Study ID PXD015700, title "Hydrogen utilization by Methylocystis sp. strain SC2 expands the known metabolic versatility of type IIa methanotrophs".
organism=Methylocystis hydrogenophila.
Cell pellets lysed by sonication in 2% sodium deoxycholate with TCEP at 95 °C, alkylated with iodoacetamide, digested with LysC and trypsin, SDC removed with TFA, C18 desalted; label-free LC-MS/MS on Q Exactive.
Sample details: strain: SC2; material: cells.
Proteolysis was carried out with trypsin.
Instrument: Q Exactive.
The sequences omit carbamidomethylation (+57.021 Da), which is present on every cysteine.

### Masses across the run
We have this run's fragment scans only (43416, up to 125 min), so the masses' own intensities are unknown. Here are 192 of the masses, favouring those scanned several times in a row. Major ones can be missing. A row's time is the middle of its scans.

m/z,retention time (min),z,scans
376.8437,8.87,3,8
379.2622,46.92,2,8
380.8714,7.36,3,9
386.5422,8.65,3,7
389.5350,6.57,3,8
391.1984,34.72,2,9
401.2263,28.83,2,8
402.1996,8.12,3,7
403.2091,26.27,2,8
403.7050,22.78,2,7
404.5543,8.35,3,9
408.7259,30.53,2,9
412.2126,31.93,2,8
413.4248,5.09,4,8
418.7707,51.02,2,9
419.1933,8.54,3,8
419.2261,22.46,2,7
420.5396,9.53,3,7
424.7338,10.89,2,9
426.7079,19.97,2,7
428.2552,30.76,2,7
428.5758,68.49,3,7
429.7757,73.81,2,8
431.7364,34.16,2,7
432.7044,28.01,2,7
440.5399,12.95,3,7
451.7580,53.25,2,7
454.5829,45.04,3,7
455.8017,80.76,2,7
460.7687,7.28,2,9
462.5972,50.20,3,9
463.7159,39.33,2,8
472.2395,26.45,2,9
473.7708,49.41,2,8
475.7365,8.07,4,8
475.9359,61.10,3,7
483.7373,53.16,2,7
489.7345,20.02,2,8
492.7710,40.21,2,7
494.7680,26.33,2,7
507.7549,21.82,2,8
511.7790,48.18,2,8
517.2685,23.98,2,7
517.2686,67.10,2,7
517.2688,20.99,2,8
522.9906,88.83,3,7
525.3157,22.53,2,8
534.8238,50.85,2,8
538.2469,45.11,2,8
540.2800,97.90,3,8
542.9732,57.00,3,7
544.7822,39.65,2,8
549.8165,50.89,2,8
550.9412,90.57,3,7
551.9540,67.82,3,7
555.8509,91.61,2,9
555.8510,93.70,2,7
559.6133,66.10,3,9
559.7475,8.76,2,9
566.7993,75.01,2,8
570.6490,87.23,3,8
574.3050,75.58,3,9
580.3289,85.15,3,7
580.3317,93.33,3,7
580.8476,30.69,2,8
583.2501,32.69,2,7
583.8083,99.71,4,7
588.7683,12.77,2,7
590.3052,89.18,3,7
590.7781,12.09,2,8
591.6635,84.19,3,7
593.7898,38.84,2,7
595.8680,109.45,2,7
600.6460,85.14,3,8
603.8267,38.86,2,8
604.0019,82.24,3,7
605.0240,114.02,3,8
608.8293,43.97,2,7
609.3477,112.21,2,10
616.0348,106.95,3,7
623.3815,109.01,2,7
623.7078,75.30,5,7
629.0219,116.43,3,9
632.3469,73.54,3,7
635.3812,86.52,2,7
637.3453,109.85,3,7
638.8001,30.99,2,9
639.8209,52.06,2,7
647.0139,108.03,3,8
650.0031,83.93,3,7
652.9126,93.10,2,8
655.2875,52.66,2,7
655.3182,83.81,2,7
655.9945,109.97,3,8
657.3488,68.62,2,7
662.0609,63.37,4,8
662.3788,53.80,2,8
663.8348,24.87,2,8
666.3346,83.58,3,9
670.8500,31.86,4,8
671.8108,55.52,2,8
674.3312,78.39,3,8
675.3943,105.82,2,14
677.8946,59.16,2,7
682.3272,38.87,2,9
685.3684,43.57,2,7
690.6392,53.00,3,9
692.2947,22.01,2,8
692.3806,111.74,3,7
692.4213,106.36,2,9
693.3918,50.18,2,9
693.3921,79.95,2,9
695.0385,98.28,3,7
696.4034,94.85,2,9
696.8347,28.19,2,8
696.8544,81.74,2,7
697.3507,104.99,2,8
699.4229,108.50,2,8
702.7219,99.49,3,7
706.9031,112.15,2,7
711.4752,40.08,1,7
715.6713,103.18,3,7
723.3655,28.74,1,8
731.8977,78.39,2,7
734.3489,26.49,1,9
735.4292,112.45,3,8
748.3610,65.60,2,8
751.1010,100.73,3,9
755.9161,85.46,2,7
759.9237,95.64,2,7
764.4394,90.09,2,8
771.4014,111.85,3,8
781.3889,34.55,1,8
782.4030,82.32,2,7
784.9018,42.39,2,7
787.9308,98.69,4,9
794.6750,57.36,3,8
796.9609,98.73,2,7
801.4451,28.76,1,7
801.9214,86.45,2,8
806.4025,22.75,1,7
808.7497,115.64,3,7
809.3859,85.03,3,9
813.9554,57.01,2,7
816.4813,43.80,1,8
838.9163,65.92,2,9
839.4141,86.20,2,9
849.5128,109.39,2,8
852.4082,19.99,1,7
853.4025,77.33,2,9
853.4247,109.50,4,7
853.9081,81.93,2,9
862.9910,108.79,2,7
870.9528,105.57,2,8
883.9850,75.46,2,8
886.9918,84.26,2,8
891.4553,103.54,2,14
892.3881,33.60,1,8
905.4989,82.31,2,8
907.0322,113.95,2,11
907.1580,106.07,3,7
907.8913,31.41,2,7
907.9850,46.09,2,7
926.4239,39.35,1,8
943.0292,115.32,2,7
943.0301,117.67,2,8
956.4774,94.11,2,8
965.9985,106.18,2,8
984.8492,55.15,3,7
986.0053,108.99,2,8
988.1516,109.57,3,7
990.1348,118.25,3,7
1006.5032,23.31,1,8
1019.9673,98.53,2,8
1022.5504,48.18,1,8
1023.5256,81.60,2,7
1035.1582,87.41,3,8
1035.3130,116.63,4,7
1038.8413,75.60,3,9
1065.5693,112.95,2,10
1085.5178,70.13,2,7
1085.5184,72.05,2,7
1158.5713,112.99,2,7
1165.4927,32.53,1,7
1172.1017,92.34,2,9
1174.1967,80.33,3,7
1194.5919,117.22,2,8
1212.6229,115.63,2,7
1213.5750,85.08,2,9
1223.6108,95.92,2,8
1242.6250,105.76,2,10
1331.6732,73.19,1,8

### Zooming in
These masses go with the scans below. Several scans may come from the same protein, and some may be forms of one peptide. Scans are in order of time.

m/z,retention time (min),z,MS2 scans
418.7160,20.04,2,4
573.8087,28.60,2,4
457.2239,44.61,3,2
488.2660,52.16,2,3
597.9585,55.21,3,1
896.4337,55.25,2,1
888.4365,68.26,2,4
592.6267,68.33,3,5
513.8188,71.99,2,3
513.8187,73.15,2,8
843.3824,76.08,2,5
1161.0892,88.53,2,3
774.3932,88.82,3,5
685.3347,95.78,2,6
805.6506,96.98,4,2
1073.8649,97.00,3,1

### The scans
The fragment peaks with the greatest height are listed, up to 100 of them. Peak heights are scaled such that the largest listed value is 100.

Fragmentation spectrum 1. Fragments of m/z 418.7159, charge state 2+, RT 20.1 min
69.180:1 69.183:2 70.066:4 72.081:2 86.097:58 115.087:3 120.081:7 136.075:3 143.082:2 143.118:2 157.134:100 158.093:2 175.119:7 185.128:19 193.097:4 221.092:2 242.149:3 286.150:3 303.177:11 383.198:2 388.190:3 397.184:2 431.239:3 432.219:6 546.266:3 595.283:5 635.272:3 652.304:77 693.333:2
Peak annotations: 175.119: y1 +R; 303.177: y2 +Q; 432.219: y3 +E; 595.283: y4 +Y; 652.304: y5 +G; 383.198: y6^2 +I; 185.128: b2 +AI; 242.149: b3 +G; 158.093: y1-NH3; 286.150: y2-NH3; 635.272: y5-NH3; 157.134: a2; 193.097: internal-GY-CO; 221.092: internal-GY; 86.097: L/I immonium; 136.075: Y immonium
Peptide: AIGYEQR (99%)

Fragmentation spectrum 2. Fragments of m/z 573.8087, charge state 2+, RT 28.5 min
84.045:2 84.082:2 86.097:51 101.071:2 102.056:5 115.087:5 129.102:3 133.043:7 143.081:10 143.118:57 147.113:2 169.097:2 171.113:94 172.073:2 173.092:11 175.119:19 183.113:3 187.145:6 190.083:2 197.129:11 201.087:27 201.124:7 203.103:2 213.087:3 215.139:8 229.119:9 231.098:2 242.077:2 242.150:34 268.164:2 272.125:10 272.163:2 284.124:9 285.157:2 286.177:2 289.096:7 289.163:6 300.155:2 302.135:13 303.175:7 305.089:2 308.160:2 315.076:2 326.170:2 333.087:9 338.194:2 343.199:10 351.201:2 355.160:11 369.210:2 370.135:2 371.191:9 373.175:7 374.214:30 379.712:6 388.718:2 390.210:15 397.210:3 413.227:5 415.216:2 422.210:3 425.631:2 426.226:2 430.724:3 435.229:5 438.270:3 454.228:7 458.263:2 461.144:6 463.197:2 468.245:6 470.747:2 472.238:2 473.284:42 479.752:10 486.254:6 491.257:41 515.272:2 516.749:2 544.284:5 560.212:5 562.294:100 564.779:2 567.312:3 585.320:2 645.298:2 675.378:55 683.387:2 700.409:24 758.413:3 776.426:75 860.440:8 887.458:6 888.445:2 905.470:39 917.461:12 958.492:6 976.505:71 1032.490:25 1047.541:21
Peak annotations: 175.119: y1 +R; 289.163: y2 +N; 390.210: y3 +T; 491.257: y4 +T; 562.294: y5 +A; 675.378: y6 +L; 338.194: y6^2; 776.426: y7 +T; 388.718: y7^2; 905.470: y8 +E; 976.505: y9 +A; 1047.541: y10 +A; 171.113: b2 +VA; 242.150: b3 +A; 371.191: b4 +E; 472.238: b5 +T; 585.320: b6 +L; 544.284: y5-H2O; 758.413: y7-H2O; 379.712: y7-H2O^2; 887.458: y8-H2O; 888.445: y8-NH3; 958.492: y9-H2O; 479.752: y9-H2O^2; 515.272: y10-H2O^2; 454.228: b5-H2O; 567.312: b6-H2O; 143.118: a2; 343.199: a4; 115.087: internal-AA-CO; 143.081: internal-AA; 173.092: internal-AT; 187.145: internal-TL-CO; 197.129: internal-TL-H2O; 201.087: internal-AE; 203.103: internal-TT; 213.087: internal-ET-H2O; 215.139: internal-TL; 231.098: internal-ET; 268.164: internal-TLA-H2O; 272.125: internal-AAE; 284.124: internal-AET-H2O; 286.177: internal-TLA; 302.135: internal-AET; 415.216: internal-AETL; 84.045: E-H2O immonium; 86.097: L/I immonium; 102.056: E immonium
Peptide: VAAETLATTNR (99%)

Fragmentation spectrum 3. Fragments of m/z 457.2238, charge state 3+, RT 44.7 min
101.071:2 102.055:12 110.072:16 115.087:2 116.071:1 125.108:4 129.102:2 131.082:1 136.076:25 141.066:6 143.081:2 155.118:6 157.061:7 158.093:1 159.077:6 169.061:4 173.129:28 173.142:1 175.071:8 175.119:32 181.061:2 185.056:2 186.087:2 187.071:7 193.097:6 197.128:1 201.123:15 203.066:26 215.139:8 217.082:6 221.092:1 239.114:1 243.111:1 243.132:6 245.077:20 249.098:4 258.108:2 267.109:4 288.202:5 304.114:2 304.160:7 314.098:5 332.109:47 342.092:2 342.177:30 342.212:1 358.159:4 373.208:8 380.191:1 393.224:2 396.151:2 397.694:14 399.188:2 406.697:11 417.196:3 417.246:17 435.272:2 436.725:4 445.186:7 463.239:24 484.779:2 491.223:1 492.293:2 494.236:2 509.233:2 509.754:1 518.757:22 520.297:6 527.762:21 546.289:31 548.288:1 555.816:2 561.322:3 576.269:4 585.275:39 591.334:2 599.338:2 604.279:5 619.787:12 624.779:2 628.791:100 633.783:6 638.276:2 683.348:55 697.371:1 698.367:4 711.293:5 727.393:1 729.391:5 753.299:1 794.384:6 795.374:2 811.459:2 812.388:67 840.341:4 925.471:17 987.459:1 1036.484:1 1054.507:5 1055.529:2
Peak annotations: 175.119: y1 +R; 812.388: y6; 406.697: y6^2; 925.471: y7 +I; 463.239: y7^2; 1054.507: y8 +E; 527.762: y8^2; 585.275: y9^2 +D; 628.791: y10^2 +S; 201.123: b2 +IS; 445.186: b4 +DE; 158.093: y1-NH3; 794.384: y6-H2O; 795.374: y6-NH3; 397.694: y6-H2O^2; 1036.484: y8-H2O; 518.757: y8-H2O^2; 576.269: y9-H2O^2; 619.787: y10-H2O^2; 173.129: a2; 417.196: a4; 175.071: internal-SD-CO; 185.056: internal-SD-H2O; 203.066: internal-SD; 215.139: internal-EI-CO; 217.082: internal-DE-CO; 243.132: internal-EI; 245.077: internal-DE; 314.098: internal-SDE-H2O; 332.109: internal-SDE; 358.159: internal-DEI; 102.055: E immonium
Peptide: ISDEIVDEFFR (85%)

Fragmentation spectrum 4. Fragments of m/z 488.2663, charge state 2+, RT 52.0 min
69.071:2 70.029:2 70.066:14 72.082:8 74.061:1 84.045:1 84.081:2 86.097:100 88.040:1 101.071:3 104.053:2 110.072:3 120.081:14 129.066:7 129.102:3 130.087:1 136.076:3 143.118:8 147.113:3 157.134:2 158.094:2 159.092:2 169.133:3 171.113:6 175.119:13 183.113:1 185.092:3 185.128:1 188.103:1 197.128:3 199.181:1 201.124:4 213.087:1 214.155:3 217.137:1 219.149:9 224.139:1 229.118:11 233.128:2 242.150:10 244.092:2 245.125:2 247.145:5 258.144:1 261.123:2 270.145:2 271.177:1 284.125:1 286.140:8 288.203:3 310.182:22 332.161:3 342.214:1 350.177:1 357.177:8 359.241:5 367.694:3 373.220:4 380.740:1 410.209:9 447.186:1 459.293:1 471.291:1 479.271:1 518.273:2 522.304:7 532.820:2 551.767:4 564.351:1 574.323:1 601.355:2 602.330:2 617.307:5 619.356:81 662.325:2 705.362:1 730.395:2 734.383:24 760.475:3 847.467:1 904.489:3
Peak annotations: 175.119: y1 +R; 288.203: y2 +I; 359.241: y3 +A; 522.304: y4 +Y; 619.356: y5 +P; 310.182: y5^2; 734.383: y6 +D; 367.694: y6^2; 847.467: y7 +I; 904.489: y8 +G; 129.066: b2 +AG; 242.150: b3 +I; 357.177: b4 +D; 158.094: y1-NH3; 271.177: y2-NH3; 342.214: y3-NH3; 602.330: y5-NH3; 224.139: b3-H2O; 101.071: a2; 214.155: a3; 143.118: internal-GI-CO; 157.134: internal-AI-CO; 171.113: internal-GI; 185.092: internal-DP-CO; 185.128: internal-AI; 201.124: internal-ID-CO; 213.087: internal-DP; 229.118: internal-ID; 233.128: internal-PY-CO; 261.123: internal-PY; 286.140: internal-GID; 332.161: internal-PYA; 447.186: internal-DPYA; 70.066: P immonium; 86.097: L/I immonium; 88.040: D immonium; 136.076: Y immonium
Peptide: AGIDPYAIR (99%)

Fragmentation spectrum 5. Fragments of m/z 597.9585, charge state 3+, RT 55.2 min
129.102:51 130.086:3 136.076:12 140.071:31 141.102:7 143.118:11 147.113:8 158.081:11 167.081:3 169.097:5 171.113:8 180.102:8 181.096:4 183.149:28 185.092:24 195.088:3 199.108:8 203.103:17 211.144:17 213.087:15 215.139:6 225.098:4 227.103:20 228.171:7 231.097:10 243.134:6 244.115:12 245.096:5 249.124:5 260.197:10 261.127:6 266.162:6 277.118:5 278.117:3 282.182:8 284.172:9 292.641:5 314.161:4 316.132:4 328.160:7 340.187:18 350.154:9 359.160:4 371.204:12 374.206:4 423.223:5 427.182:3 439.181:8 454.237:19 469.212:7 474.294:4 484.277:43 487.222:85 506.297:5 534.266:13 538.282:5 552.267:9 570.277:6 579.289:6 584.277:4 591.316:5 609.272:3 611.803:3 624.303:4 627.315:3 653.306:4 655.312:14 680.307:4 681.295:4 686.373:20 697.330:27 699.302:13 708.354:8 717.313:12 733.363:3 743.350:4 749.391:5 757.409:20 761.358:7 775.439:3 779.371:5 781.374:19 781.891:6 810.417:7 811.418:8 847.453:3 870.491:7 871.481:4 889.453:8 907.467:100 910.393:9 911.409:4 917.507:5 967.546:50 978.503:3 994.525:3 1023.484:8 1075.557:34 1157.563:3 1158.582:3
Peak annotations: 147.113: y1 +K; 284.172: y2 +H; 371.204: y3 +S; 534.266: y4 +Y; 697.330: y5 +Y; 810.417: y6 +I; 907.467: y7 +P; 454.237: y7^2; 978.503: y8 +A; 1075.557: y9 +P; 538.282: y9^2; 611.803: y10^2 +M[Oxidation]; 231.097: b2 +ET; 570.277: b5 +PEL; 717.313: b6 +M[Oxidation]; 129.102: y1-H2O; 130.086: y1-NH3; 266.162: y2-H2O; 680.307: y5-NH3; 889.453: y7-H2O; 213.087: b2-H2O; 439.181: b4-H2O; 552.267: b5-H2O; 699.302: b6-H2O; 203.103: a2; 282.182: internal-API; 316.132: internal-M[Oxidation]PA; 340.187: internal-PEL; 374.206: internal-PIY; 487.222: internal-PELM[Oxidation]; 584.277: internal-PELM[Oxidation]P; 624.303: internal-PIYYS; 655.312: internal-PELM[Oxidation]PA; 761.358: internal-PIYYSH; 136.076: Y immonium; 811.418: y6 isotope
Peptide: ETPELM[Oxidation]PAPIYYSHK (99%)
Further peaks fit a co-eluting peptide: KVPLAPDVDLK [z=2] - 228.171: b2; 260.197: y2; 474.294: y4; 686.373: y6; 757.409: y7; 870.491: y8; 967.546: y9

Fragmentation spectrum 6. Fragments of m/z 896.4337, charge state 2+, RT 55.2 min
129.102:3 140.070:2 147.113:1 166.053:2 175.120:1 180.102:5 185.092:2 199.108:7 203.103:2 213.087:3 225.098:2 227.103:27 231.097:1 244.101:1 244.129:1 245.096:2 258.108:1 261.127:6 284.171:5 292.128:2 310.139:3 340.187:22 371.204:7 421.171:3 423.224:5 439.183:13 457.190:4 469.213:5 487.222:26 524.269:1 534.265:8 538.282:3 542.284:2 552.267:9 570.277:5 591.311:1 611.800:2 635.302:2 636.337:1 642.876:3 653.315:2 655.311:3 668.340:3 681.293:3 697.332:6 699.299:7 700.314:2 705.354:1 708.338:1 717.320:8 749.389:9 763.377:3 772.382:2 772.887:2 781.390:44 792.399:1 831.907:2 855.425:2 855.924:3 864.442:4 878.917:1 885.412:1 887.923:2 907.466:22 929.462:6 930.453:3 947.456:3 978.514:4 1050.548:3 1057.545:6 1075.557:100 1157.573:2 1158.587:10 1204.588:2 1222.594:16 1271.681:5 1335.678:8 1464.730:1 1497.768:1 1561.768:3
Same neutral mass as scan 5, at another charge and at about the same time. The peaks in common include scan 5's y3, y4, y5, y7, y8, y9, y9^2 and y10^2.
Peak annotations: 147.113: y1 +K; 284.171: y2 +H; 371.204: y3 +S; 534.265: y4 +Y; 697.332: y5 +Y; 907.466: y7 +PI; 978.514: y8 +A; 1075.557: y9 +P; 538.282: y9^2; 1222.594: y10 +M[Oxidation]; 611.800: y10^2; 1335.678: y11 +L; 668.340: y11^2; 1464.730: y12 +E; 1561.768: y13 +P; 781.390: y13^2; 831.907: y14^2 +T; 231.097: b2 +ET; 457.190: b4 +PE; 570.277: b5 +L; 717.320: b6 +M[Oxidation]; 129.102: y1-H2O; 792.399: y6-H2O; 1057.545: y9-H2O; 1158.587: y10-CH4SO; 1204.588: y10-H2O; 1271.681: y11-CH4SO; 1497.768: y13-CH4SO; 749.389: y13-CH4SO^2; 772.382: y13-H2O^2; 213.087: b2-H2O; 310.139: b3-H2O; 439.183: b4-H2O; 552.267: b5-H2O; 653.315: b6-CH4SO; 699.299: b6-H2O; 203.103: a2; 542.284: a5; 887.923: precursor-NH3^2; 199.108: internal-TP; 225.098: internal-SH; 227.103: internal-PE; 245.096: internal-M[Oxidation]P; 261.127: internal-LM[Oxidation]; 340.187: internal-PEL; 487.222: internal-PELM[Oxidation]; 655.311: internal-PELM[Oxidation]PA; 772.887: y13-H2O^2 isotope
Peptide: ETPELM[Oxidation]PAPIYYSHK (99%)

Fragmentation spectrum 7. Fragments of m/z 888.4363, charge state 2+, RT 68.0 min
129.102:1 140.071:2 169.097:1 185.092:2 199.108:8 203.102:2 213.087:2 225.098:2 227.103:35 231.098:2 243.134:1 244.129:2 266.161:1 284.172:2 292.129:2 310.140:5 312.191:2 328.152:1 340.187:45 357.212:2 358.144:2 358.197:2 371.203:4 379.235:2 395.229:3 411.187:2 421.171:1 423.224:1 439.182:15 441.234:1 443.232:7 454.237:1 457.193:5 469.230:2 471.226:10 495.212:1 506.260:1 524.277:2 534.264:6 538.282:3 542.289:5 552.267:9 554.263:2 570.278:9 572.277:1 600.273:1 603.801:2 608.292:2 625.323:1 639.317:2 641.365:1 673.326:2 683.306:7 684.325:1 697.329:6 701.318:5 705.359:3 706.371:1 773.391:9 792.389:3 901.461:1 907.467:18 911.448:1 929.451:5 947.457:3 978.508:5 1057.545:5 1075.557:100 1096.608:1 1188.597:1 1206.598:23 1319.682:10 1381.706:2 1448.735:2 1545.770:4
Compared with scan 6, this peptide measures about 15.99 Da lighter. The peaks in common include scan 6's y2, y3, y4, y5, y7, y8, y9 and y9^2. Shifted by that mass, divided by the ion's charge: that scan's b6 to 701.318, y10 to 1206.598, y10^2 to 603.801, y11 to 1319.682, y12 to 1448.735.
Peak annotations: 284.172: y2 +HK; 371.203: y3 +S; 534.264: y4 +Y; 697.329: y5 +Y; 907.467: y7 +PI; 454.237: y7^2; 978.508: y8 +A; 1075.557: y9 +P; 538.282: y9^2; 1206.598: y10 +M; 603.801: y10^2; 1319.682: y11 +L; 1448.735: y12 +E; 1545.770: y13 +P; 773.391: y13^2; 231.098: b2 +ET; 328.152: b3 +P; 457.193: b4 +E; 570.278: b5 +L; 701.318: b6 +M; 129.102: y1-H2O; 266.161: y2-H2O; 1057.545: y9-H2O; 1188.597: y10-H2O; 213.087: b2-H2O; 310.140: b3-H2O; 439.182: b4-H2O; 552.267: b5-H2O; 683.306: b6-H2O; 203.102: a2; 673.326: a6; 169.097: internal-PA; 199.108: internal-TP; 225.098: internal-SH; 227.103: internal-PE; 243.134: internal-EL; 340.187: internal-PEL; 379.235: internal-PAPI; 441.234: internal-TPEL; 471.226: internal-PELM; 639.317: internal-PELMPA; 705.359: internal-PAPIYY
Peptide: ETPELMPAPIYYSHK (99%)

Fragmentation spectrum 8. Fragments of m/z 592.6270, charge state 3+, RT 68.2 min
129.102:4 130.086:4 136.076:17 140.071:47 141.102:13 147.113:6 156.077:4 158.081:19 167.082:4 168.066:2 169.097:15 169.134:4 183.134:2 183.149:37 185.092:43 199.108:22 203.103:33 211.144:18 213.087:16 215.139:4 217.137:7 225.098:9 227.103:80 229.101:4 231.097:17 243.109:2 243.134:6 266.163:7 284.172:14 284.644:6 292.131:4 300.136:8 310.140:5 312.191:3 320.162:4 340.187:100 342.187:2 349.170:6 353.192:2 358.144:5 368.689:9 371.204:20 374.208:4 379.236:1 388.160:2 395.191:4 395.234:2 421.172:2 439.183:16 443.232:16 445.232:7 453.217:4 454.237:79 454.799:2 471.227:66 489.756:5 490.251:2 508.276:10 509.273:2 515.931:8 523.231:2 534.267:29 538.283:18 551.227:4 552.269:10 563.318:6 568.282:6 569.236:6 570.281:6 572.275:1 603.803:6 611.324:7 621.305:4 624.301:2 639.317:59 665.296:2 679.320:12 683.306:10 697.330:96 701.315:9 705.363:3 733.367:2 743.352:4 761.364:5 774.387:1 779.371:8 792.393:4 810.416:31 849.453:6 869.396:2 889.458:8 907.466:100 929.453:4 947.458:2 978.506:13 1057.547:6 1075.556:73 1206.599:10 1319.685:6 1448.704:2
The same neutral mass as scan 7, in a different charge state and at about the same time. Recurring here: scan 7's y7, y7^2, y8, y9, y9^2, y10, y10^2 and y11.
Peak annotations: 147.113: y1 +K; 284.172: y2 +H; 371.204: y3 +S; 534.267: y4 +Y; 697.330: y5 +Y; 349.170: y5^2; 810.416: y6 +I; 907.466: y7 +P; 454.237: y7^2; 978.506: y8 +A; 489.756: y8^2; 1075.556: y9 +P; 538.283: y9^2; 1206.599: y10 +M; 603.803: y10^2; 1319.685: y11 +L; 515.931: y13^3 +PE; 231.097: b2 +ET; 570.281: b5 +PEL; 701.315: b6 +M; 129.102: y1-H2O; 130.086: y1-NH3; 266.163: y2-H2O; 353.192: y3-H2O; 679.320: y5-H2O; 889.458: y7-H2O; 445.232: y7-H2O^2; 1057.547: y9-H2O; 213.087: b2-H2O; 310.140: b3-H2O; 439.183: b4-H2O; 552.269: b5-H2O; 683.306: b6-H2O; 203.103: a2; 141.102: internal-PA-CO; 169.097: internal-PA; 183.149: internal-PI-CO; 199.108: internal-TP; 211.144: internal-PI; 215.139: internal-EL-CO; 225.098: internal-SH; 227.103: internal-PE; 229.101: internal-MP; 243.134: internal-EL; 300.136: internal-MPA; 340.187: internal-PEL; 342.187: internal-LMP; 374.208: internal-PIY; 379.236: internal-PAPI; 388.160: internal-YSH; 471.227: internal-PELM; 551.227: internal-YYSH; 568.282: internal-PELMP; 624.301: internal-PIYYS; 639.317: internal-PELMPA; 705.363: internal-PAPIYY; 761.364: internal-PIYYSH; 136.076: Y immonium
Peptide: ETPELMPAPIYYSHK (99%)

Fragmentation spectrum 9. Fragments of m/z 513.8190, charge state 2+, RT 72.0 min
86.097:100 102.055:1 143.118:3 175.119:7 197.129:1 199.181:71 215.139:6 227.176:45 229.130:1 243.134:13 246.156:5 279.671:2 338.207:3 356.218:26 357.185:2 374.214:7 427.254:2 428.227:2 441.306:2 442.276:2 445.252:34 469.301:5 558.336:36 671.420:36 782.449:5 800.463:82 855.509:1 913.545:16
Peak annotations: 175.119: y1 +R; 246.156: y2 +A; 374.214: y3 +Q; 445.252: y4 +A; 558.336: y5 +L; 279.671: y5^2; 671.420: y6 +L; 800.463: y7 +E; 913.545: y8 +L; 227.176: b2 +IL; 356.218: b3 +E; 469.301: b4 +L; 229.130: y2-NH3; 357.185: y3-NH3; 428.227: y4-NH3; 782.449: y7-H2O; 338.207: b3-H2O; 199.181: a2; 441.306: a4; 215.139: internal-LE-CO; 243.134: internal-LE; 427.254: internal-ELLA; 86.097: L/I immonium; 102.055: E immonium
Peptide: ILELLAQAR (99%)

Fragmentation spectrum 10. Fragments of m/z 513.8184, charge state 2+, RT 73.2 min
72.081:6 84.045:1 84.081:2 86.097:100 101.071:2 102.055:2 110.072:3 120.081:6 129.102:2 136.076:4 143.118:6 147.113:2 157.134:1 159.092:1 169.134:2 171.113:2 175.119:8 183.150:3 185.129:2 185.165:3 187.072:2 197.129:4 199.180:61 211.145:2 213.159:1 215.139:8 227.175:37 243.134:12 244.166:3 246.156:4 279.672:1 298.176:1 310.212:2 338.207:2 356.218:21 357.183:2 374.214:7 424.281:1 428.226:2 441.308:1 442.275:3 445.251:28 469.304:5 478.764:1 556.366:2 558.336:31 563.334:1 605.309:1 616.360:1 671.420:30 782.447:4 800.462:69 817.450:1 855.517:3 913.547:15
The same precursor as scan 9. Recurring here: that scan's y2, y3, y4, y5, y5^2, y6, y7 and y8.
Peak annotations: 175.119: y1 +R; 246.156: y2 +A; 374.214: y3 +Q; 445.251: y4 +A; 558.336: y5 +L; 279.672: y5^2; 671.420: y6 +L; 800.462: y7 +E; 913.547: y8 +L; 227.175: b2 +IL; 356.218: b3 +E; 469.304: b4 +L; 428.226: y4-NH3; 782.447: y7-H2O; 338.207: b3-H2O; 199.180: a2; 441.308: a4; 157.134: internal-LA-CO; 185.129: internal-LA; 215.139: internal-LE-CO; 243.134: internal-LE; 84.045: E-H2O immonium; 86.097: L/I immonium; 101.071: Q immonium; 102.055: E immonium
Peptide: ILELLAQAR (99%)

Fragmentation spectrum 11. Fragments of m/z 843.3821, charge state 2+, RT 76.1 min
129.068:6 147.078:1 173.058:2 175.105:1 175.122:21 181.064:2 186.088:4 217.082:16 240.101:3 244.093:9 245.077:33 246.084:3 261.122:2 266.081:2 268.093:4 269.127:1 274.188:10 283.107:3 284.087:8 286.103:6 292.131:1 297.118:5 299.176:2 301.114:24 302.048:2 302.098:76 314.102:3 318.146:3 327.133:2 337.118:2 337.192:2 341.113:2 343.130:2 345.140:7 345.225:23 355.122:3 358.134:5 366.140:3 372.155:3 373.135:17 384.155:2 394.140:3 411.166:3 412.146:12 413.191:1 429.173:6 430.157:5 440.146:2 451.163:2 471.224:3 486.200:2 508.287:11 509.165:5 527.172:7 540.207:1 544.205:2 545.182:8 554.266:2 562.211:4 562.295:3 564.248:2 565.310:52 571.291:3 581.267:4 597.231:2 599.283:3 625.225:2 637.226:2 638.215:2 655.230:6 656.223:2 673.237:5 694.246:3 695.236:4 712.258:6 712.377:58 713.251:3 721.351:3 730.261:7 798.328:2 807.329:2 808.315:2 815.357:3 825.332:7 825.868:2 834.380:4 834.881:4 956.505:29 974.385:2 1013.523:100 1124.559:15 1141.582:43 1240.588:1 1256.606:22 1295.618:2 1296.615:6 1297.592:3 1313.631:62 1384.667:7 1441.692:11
Peak annotations: 274.188: y2 +VR; 345.225: y3 +A; 508.287: y4 +Y; 565.310: y5 +G; 712.377: y6 +F; 956.505: y8 +IM; 1013.523: y9 +G; 1141.582: y10 +Q; 571.291: y10^2; 1256.606: y11 +D; 1313.631: y12 +G; 1384.667: y13 +A; 1441.692: y14 +G; 721.351: y14^2; 245.077: b2 +DE; 302.098: b3 +G; 373.135: b4 +A; 430.157: b5 +G; 545.182: b6 +D; 673.237: b7 +Q; 730.261: b8 +G; 974.385: b10 +IM; 1124.559: y10-NH3; 1295.618: y12-H2O; 284.087: b3-H2O; 355.122: b4-H2O; 412.146: b5-H2O; 527.172: b6-H2O; 655.230: b7-H2O; 712.258: b8-H2O; 825.332: b9-H2O; 217.082: a2; 345.140: a4; 834.380: precursor-H2O^2; 186.088: internal-QG; 244.093: internal-DQ; 292.131: internal-GYA; 301.114: internal-GDQ; 358.134: internal-GDQG; 834.881: precursor-H2O^2 isotope
Peptide: DEGAGDQGIMFGYAVR (99%)

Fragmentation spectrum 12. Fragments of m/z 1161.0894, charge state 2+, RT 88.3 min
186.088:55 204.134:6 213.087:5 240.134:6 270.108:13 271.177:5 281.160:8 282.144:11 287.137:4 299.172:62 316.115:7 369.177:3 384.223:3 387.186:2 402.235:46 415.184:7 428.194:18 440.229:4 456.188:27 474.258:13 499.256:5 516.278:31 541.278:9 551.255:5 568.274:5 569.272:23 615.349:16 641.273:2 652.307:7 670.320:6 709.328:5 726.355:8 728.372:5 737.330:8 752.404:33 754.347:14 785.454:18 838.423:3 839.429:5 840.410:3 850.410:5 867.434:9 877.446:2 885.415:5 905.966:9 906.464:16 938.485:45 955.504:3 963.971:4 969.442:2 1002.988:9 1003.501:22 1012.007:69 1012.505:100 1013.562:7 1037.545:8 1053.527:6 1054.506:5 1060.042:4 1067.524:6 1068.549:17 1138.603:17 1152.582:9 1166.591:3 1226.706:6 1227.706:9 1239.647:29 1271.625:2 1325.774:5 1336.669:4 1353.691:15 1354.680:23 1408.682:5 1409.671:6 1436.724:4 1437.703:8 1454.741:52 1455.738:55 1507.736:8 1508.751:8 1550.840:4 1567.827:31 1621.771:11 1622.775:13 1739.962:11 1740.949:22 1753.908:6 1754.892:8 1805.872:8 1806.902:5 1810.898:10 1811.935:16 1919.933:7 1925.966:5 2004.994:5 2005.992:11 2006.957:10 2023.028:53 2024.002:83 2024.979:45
Peak annotations: 204.134: y2 +GK; 402.235: y4 +PT; 516.278: y5 +N; 615.349: y6 +V; 752.404: y7 +H; 938.485: y8 +W; 1037.545: y9 +V; 1138.603: y10 +T; 1239.647: y11 +T; 1353.691: y12 +N; 1454.741: y13 +T; 1567.827: y14 +I; 1753.908: y15 +W; 877.446: y15^2; 905.966: y16^2 +G; 1925.966: y17 +D; 2023.028: y18 +P; 1012.007: y18^2; 1068.549: y19^2 +L; 186.088: b2 +NA; 299.172: b3 +L; 568.274: b6 +PDG; 754.347: b7 +W; 867.434: b8 +I; 1919.933: b17; 384.223: y4-H2O; 499.256: y5-NH3; 1336.669: y12-NH3; 1436.724: y13-H2O; 1437.703: y13-NH3; 2004.994: y18-H2O; 2005.992: y18-NH3; 1002.988: y18-H2O^2; 1003.501: y18-NH3^2; 1060.042: y19-NH3^2; 281.160: b3-H2O; 282.144: b3-NH3; 737.330: b7-NH3; 850.410: b8-NH3; 271.177: a3; 726.355: a7; 1152.582: precursor-NH3^2; 213.087: internal-PD; 270.108: internal-PDG; 456.188: internal-PDGW; 569.272: internal-PDGWI; 670.320: internal-PDGWIT; 906.464: y16^2 isotope; 1012.505: y18^2 isotope; 1455.738: y13 isotope
Peptide: NALPDGWITNTTVWHVNPTGK (99%)

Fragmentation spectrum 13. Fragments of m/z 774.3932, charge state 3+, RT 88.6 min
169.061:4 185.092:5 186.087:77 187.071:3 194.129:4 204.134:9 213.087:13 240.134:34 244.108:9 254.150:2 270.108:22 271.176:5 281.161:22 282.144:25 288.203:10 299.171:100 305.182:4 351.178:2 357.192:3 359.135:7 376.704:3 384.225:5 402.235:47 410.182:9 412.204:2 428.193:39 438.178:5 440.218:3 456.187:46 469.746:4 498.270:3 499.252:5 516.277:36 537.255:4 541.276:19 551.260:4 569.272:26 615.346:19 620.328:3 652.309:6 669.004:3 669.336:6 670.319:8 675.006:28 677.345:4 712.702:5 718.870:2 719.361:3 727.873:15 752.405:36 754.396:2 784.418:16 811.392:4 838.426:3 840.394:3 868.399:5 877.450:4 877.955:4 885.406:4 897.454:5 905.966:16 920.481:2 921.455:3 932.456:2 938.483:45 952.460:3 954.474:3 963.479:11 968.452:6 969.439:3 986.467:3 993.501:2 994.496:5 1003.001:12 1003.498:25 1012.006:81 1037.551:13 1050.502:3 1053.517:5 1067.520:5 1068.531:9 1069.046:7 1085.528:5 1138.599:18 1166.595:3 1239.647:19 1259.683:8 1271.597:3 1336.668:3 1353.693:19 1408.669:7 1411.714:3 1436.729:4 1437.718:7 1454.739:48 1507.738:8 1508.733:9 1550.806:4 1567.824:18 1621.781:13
The same neutral mass as scan 12, at another charge and at about the same time. Recurring here: scan 12's y10, y11, y12, y13, y14, y15^2, y16^2 and y18^2.
Peak annotations: 204.134: y2 +GK; 305.182: y3 +T; 402.235: y4 +P; 516.277: y5 +N; 615.346: y6 +V; 752.405: y7 +H; 376.704: y7^2; 938.483: y8 +W; 469.746: y8^2; 1037.551: y9 +V; 1138.599: y10 +T; 1239.647: y11 +T; 620.328: y11^2; 1353.693: y12 +N; 677.345: y12^2; 1454.739: y13 +T; 727.873: y13^2; 1567.824: y14 +I; 784.418: y14^2; 877.450: y15^2 +W; 905.966: y16^2 +G; 963.479: y17^2 +D; 1012.006: y18^2 +P; 675.006: y18^3; 712.702: y19^3 +L; 186.087: b2 +NA; 299.171: b3 +L; 384.225: y4-H2O; 498.270: y5-H2O; 499.252: y5-NH3; 920.481: y8-H2O; 921.455: y8-NH3; 1336.668: y12-NH3; 1436.729: y13-H2O; 1437.718: y13-NH3; 718.870: y13-H2O^2; 719.361: y13-NH3^2; 1550.806: y14-NH3; 897.454: y16-NH3^2; 954.474: y17-H2O^2; 1003.001: y18-H2O^2; 1003.498: y18-NH3^2; 169.061: b2-NH3; 281.161: b3-H2O; 282.144: b3-NH3; 271.176: a3; 185.092: internal-PD-CO; 213.087: internal-PD; 244.108: internal-GW; 270.108: internal-PDG; 351.178: internal-HVN; 357.192: internal-GWI; 359.135: internal-DGW; 456.187: internal-PDGW; 537.255: internal-WHVN; 569.272: internal-PDGWI; 670.319: internal-PDGWIT; 877.955: y15^2 isotope
Peptide: NALPDGWITNTTVWHVNPTGK (99%)

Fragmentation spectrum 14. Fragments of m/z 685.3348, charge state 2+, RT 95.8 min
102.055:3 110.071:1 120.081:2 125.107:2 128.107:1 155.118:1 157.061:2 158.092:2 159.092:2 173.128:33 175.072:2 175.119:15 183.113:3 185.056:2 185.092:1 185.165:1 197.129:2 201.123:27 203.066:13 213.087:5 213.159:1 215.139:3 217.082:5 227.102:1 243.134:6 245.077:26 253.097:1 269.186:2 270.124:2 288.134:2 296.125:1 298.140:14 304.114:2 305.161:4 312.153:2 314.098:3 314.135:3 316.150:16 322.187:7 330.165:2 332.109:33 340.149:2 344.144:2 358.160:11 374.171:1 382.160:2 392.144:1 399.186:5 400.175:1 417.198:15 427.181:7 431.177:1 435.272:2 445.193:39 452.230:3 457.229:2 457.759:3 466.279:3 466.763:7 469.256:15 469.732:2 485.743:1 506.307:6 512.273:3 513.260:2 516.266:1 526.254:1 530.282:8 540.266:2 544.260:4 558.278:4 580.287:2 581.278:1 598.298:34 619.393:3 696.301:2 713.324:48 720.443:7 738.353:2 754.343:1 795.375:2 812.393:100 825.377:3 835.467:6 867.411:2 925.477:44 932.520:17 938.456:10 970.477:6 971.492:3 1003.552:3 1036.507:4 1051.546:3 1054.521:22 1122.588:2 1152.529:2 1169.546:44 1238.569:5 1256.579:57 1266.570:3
The same neutral mass as scan 3, in a different charge state, but 51 min later. Shared peaks include that scan's b2, b4, y1, y6, y7 and y8.
Peak annotations: 175.119: y1 +R; 322.187: y2 +F; 469.256: y3 +F; 598.298: y4 +E; 713.324: y5 +D; 812.393: y6 +V; 925.477: y7 +I; 1054.521: y8 +E; 1169.546: y9 +D; 1256.579: y10 +S; 201.123: b2 +IS; 316.150: b3 +D; 445.193: b4 +E; 558.278: b5 +I; 158.092: y1-NH3; 305.161: y2-NH3; 452.230: y3-NH3; 580.287: y4-H2O; 696.301: y5-NH3; 1036.507: y8-H2O; 1152.529: y9-NH3; 1238.569: y10-H2O; 183.113: b2-H2O; 298.140: b3-H2O; 427.181: b4-H2O; 540.266: b5-H2O; 173.128: a2; 417.198: a4; 530.282: a5; 175.072: internal-SD-CO; 185.056: internal-SD-H2O; 185.165: internal-IV-CO; 203.066: internal-SD; 213.159: internal-IV; 215.139: internal-EI-CO; 217.082: internal-DE-CO; 243.134: internal-EI; 245.077: internal-DE; 314.098: internal-SDE-H2O; 332.109: internal-SDE; 340.149: internal-DEI-H2O; 344.144: internal-VDE; 358.160: internal-DEI; 392.144: internal-DEF; 457.229: internal-DEIV; 102.055: E immonium; 120.081: F immonium
Peptide: ISDEIVDEFFR (99%)

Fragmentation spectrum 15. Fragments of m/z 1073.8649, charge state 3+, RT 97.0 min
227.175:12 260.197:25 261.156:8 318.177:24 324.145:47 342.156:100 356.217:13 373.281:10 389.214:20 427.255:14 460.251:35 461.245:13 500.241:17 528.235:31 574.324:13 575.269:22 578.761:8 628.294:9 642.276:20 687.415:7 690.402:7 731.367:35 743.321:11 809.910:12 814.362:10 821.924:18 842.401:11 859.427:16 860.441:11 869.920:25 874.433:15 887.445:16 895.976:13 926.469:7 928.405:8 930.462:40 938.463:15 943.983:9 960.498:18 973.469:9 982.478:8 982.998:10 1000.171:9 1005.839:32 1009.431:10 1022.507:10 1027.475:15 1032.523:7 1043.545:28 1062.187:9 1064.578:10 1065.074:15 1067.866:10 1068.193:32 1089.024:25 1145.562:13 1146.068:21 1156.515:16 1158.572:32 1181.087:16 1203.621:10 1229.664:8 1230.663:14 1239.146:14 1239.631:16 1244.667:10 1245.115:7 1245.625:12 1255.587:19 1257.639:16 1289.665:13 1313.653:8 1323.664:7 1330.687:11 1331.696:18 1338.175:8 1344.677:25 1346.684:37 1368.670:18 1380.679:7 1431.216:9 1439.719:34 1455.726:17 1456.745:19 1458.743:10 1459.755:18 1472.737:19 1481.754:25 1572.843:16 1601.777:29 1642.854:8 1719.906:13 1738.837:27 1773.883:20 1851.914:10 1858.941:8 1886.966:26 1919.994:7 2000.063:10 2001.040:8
Peak annotations: 261.156: y2 +NK; 318.177: y3 +G; 389.214: y4 +A; 460.251: y5 +A; 731.367: y8 +GVD; 859.427: y9 +Q; 930.462: y10 +A; 1043.545: y11 +I; 1158.572: y12 +D; 1257.639: y13 +V; 1344.677: y14 +S; 1472.737: y15 +Q; 1601.777: y16 +E; 1738.837: y17 +H; 869.920: y17^2; 1851.914: y18 +L; 926.469: y18^2; 982.998: y19^2 +L; 1203.621: y23^2; 1239.146: y24^2 +A; 1289.665: y25^2 +T; 1346.684: y26^2 +N; 1439.719: y27^2 +W; 1005.839: y28^3 +H; 342.156: b3 +GFH; 528.235: b4 +W; 642.276: b5 +N; 743.321: b6 +T; 814.362: b7 +A; 928.405: b8 +N; 1027.475: b9 +V; 1156.515: b10 +E; 578.761: b10^2; 1255.587: b11 +V; 628.294: b11^2; 1368.670: b12 +L; 1481.754: b13 +L; 809.910: b14^2 +H; 874.433: b15^2 +E; 938.463: b16^2 +Q; 1089.024: b19^2 +SVD; 1145.562: b20^2 +I; 1181.087: b21^2 +A; 1245.115: b22^2 +Q; 1380.679: b25^2 +GVD; 842.401: y9-NH3; 1239.631: y13-H2O; 1338.175: y26-NH3^2; 1431.216: y27-NH3^2; 324.145: b3-H2O; 973.469: b17-NH3^2; 1022.507: b18-H2O^2; 500.241: a4; 1067.866: precursor-H2O^3; 1068.193: precursor-NH3^3; 227.175: internal-LL; 1146.068: b20^2 isotope; 1245.625: b22^2 isotope
Peptide: GFHWNTANVEVLLHEQSVDIAQGVDAAGNK (99%)

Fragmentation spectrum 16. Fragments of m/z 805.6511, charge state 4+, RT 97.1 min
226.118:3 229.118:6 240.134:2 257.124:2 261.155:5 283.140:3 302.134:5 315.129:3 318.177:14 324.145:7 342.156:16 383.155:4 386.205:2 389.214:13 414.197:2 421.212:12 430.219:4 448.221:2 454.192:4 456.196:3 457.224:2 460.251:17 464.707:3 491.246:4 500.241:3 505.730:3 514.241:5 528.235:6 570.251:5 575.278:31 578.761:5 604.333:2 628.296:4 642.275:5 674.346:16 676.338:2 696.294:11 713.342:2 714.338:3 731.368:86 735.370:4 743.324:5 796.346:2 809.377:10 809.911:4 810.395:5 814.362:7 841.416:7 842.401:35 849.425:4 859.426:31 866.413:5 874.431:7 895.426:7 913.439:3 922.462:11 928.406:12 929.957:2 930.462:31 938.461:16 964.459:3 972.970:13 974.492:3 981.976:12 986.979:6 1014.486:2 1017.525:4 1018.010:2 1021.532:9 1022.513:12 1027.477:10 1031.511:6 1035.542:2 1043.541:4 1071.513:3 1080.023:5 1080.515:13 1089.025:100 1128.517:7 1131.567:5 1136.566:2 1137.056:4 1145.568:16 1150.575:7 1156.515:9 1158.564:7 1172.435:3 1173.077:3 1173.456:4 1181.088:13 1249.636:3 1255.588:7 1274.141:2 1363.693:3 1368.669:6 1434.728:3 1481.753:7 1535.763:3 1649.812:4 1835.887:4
Same neutral mass as scan 15, in a different charge state and at about the same time. Shared peaks include scan 15's y3, y4, y5, y8, y9, y10, y11 and y12.
Peak annotations: 261.155: y2 +NK; 318.177: y3 +G; 389.214: y4 +A; 460.251: y5 +A; 575.278: y6 +D; 674.346: y7 +V; 731.368: y8 +G; 859.426: y9 +Q; 430.219: y9^2; 930.462: y10 +A; 1043.541: y11 +I; 1158.564: y12 +D; 342.156: b3 +GFH; 528.235: b4 +W; 642.275: b5 +N; 743.324: b6 +T; 814.362: b7 +A; 928.406: b8 +N; 464.707: b8^2; 1027.477: b9 +V; 514.241: b9^2; 1156.515: b10 +E; 578.761: b10^2; 1255.588: b11 +V; 628.296: b11^2; 1368.669: b12 +L; 1481.753: b13 +L; 809.911: b14^2 +H; 874.431: b15^2 +E; 938.461: b16^2 +Q; 981.976: b17^2 +S; 1031.511: b18^2 +V; 1089.025: b19^2 +D; 1145.568: b20^2 +I; 1181.088: b21^2 +A; 849.425: b23^3 +QG; 714.338: y8-NH3; 841.416: y9-H2O; 842.401: y9-NH3; 421.212: y9-H2O^2; 913.439: y10-NH3; 457.224: y10-NH3^2; 974.492: y19-NH3^2; 324.145: b3-H2O; 796.346: b7-H2O; 456.196: b8-NH3^2; 505.730: b9-NH3^2; 570.251: b10-NH3^2; 972.970: b17-H2O^2; 1022.513: b18-H2O^2; 1080.023: b19-H2O^2; 1080.515: b19-NH3^2; 1136.566: b20-H2O^2; 1137.056: b20-NH3^2; 500.241: a4; 1128.517: a10; 229.118: internal-VE; 257.124: internal-AQG; 302.134: internal-SVD; 315.129: internal-DAAG; 386.205: internal-TANV; 414.197: internal-ANVE
Peptide: GFHWNTANVEVLLHEQSVDIAQGVDAAGNK (99%)
Further peaks fit a co-eluting peptide: TPHDEWDYAGINFMMLSEQK [z=3] - 491.246: y4; 604.333: y5; 735.370: y6; 866.413: y7

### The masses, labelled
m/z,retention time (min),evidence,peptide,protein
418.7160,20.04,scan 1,AIGYEQR,Methionine adenosyltransferase (A0A3G8M4X0)
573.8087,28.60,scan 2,VAAETLATTNR,Methionine adenosyltransferase (A0A3G8M4X0)
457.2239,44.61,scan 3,ISDEIVDEFFR,Methionine adenosyltransferase (A0A3G8M4X0)
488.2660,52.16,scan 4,AGIDPYAIR,Methionine adenosyltransferase (A0A3G8M4X0)
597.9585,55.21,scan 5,ETPELM[Oxidation]PAPIYYSHK,Methionine adenosyltransferase (A0A3G8M4X0)
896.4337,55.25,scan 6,ETPELM[Oxidation]PAPIYYSHK,Methionine adenosyltransferase (A0A3G8M4X0)
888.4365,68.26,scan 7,ETPELMPAPIYYSHK,Methionine adenosyltransferase (A0A3G8M4X0)
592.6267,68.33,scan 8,ETPELMPAPIYYSHK,Methionine adenosyltransferase (A0A3G8M4X0)
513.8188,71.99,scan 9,ILELLAQAR,Methionine adenosyltransferase (A0A3G8M4X0)
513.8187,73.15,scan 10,ILELLAQAR,Methionine adenosyltransferase (A0A3G8M4X0)
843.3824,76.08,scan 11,DEGAGDQGIMFGYAVR,Methionine adenosyltransferase (A0A3G8M4X0)
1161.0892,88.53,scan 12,NALPDGWITNTTVWHVNPTGK,a variant or close relative of Methionine adenosyltransferase (A0A3G8M4X0)
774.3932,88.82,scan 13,NALPDGWITNTTVWHVNPTGK,a variant or close relative of Methionine adenosyltransferase (A0A3G8M4X0)
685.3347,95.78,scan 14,ISDEIVDEFFR,Methionine adenosyltransferase (A0A3G8M4X0)
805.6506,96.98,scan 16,GFHWNTANVEVLLHEQSVDIAQGVDAAGNK,Methionine adenosyltransferase (A0A3G8M4X0)
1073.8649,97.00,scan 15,GFHWNTANVEVLLHEQSVDIAQGVDAAGNK,Methionine adenosyltransferase (A0A3G8M4X0)

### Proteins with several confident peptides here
- Scans 1, 2, 3, 4, 5, 6, 7, 8, 9, 10, 11, 12, 13, 14, 15 and 16: 9 peptides of Methionine adenosyltransferase (EHO51_04660, A0A3G8M4X0, Methylocystis rosea) or of its close relatives.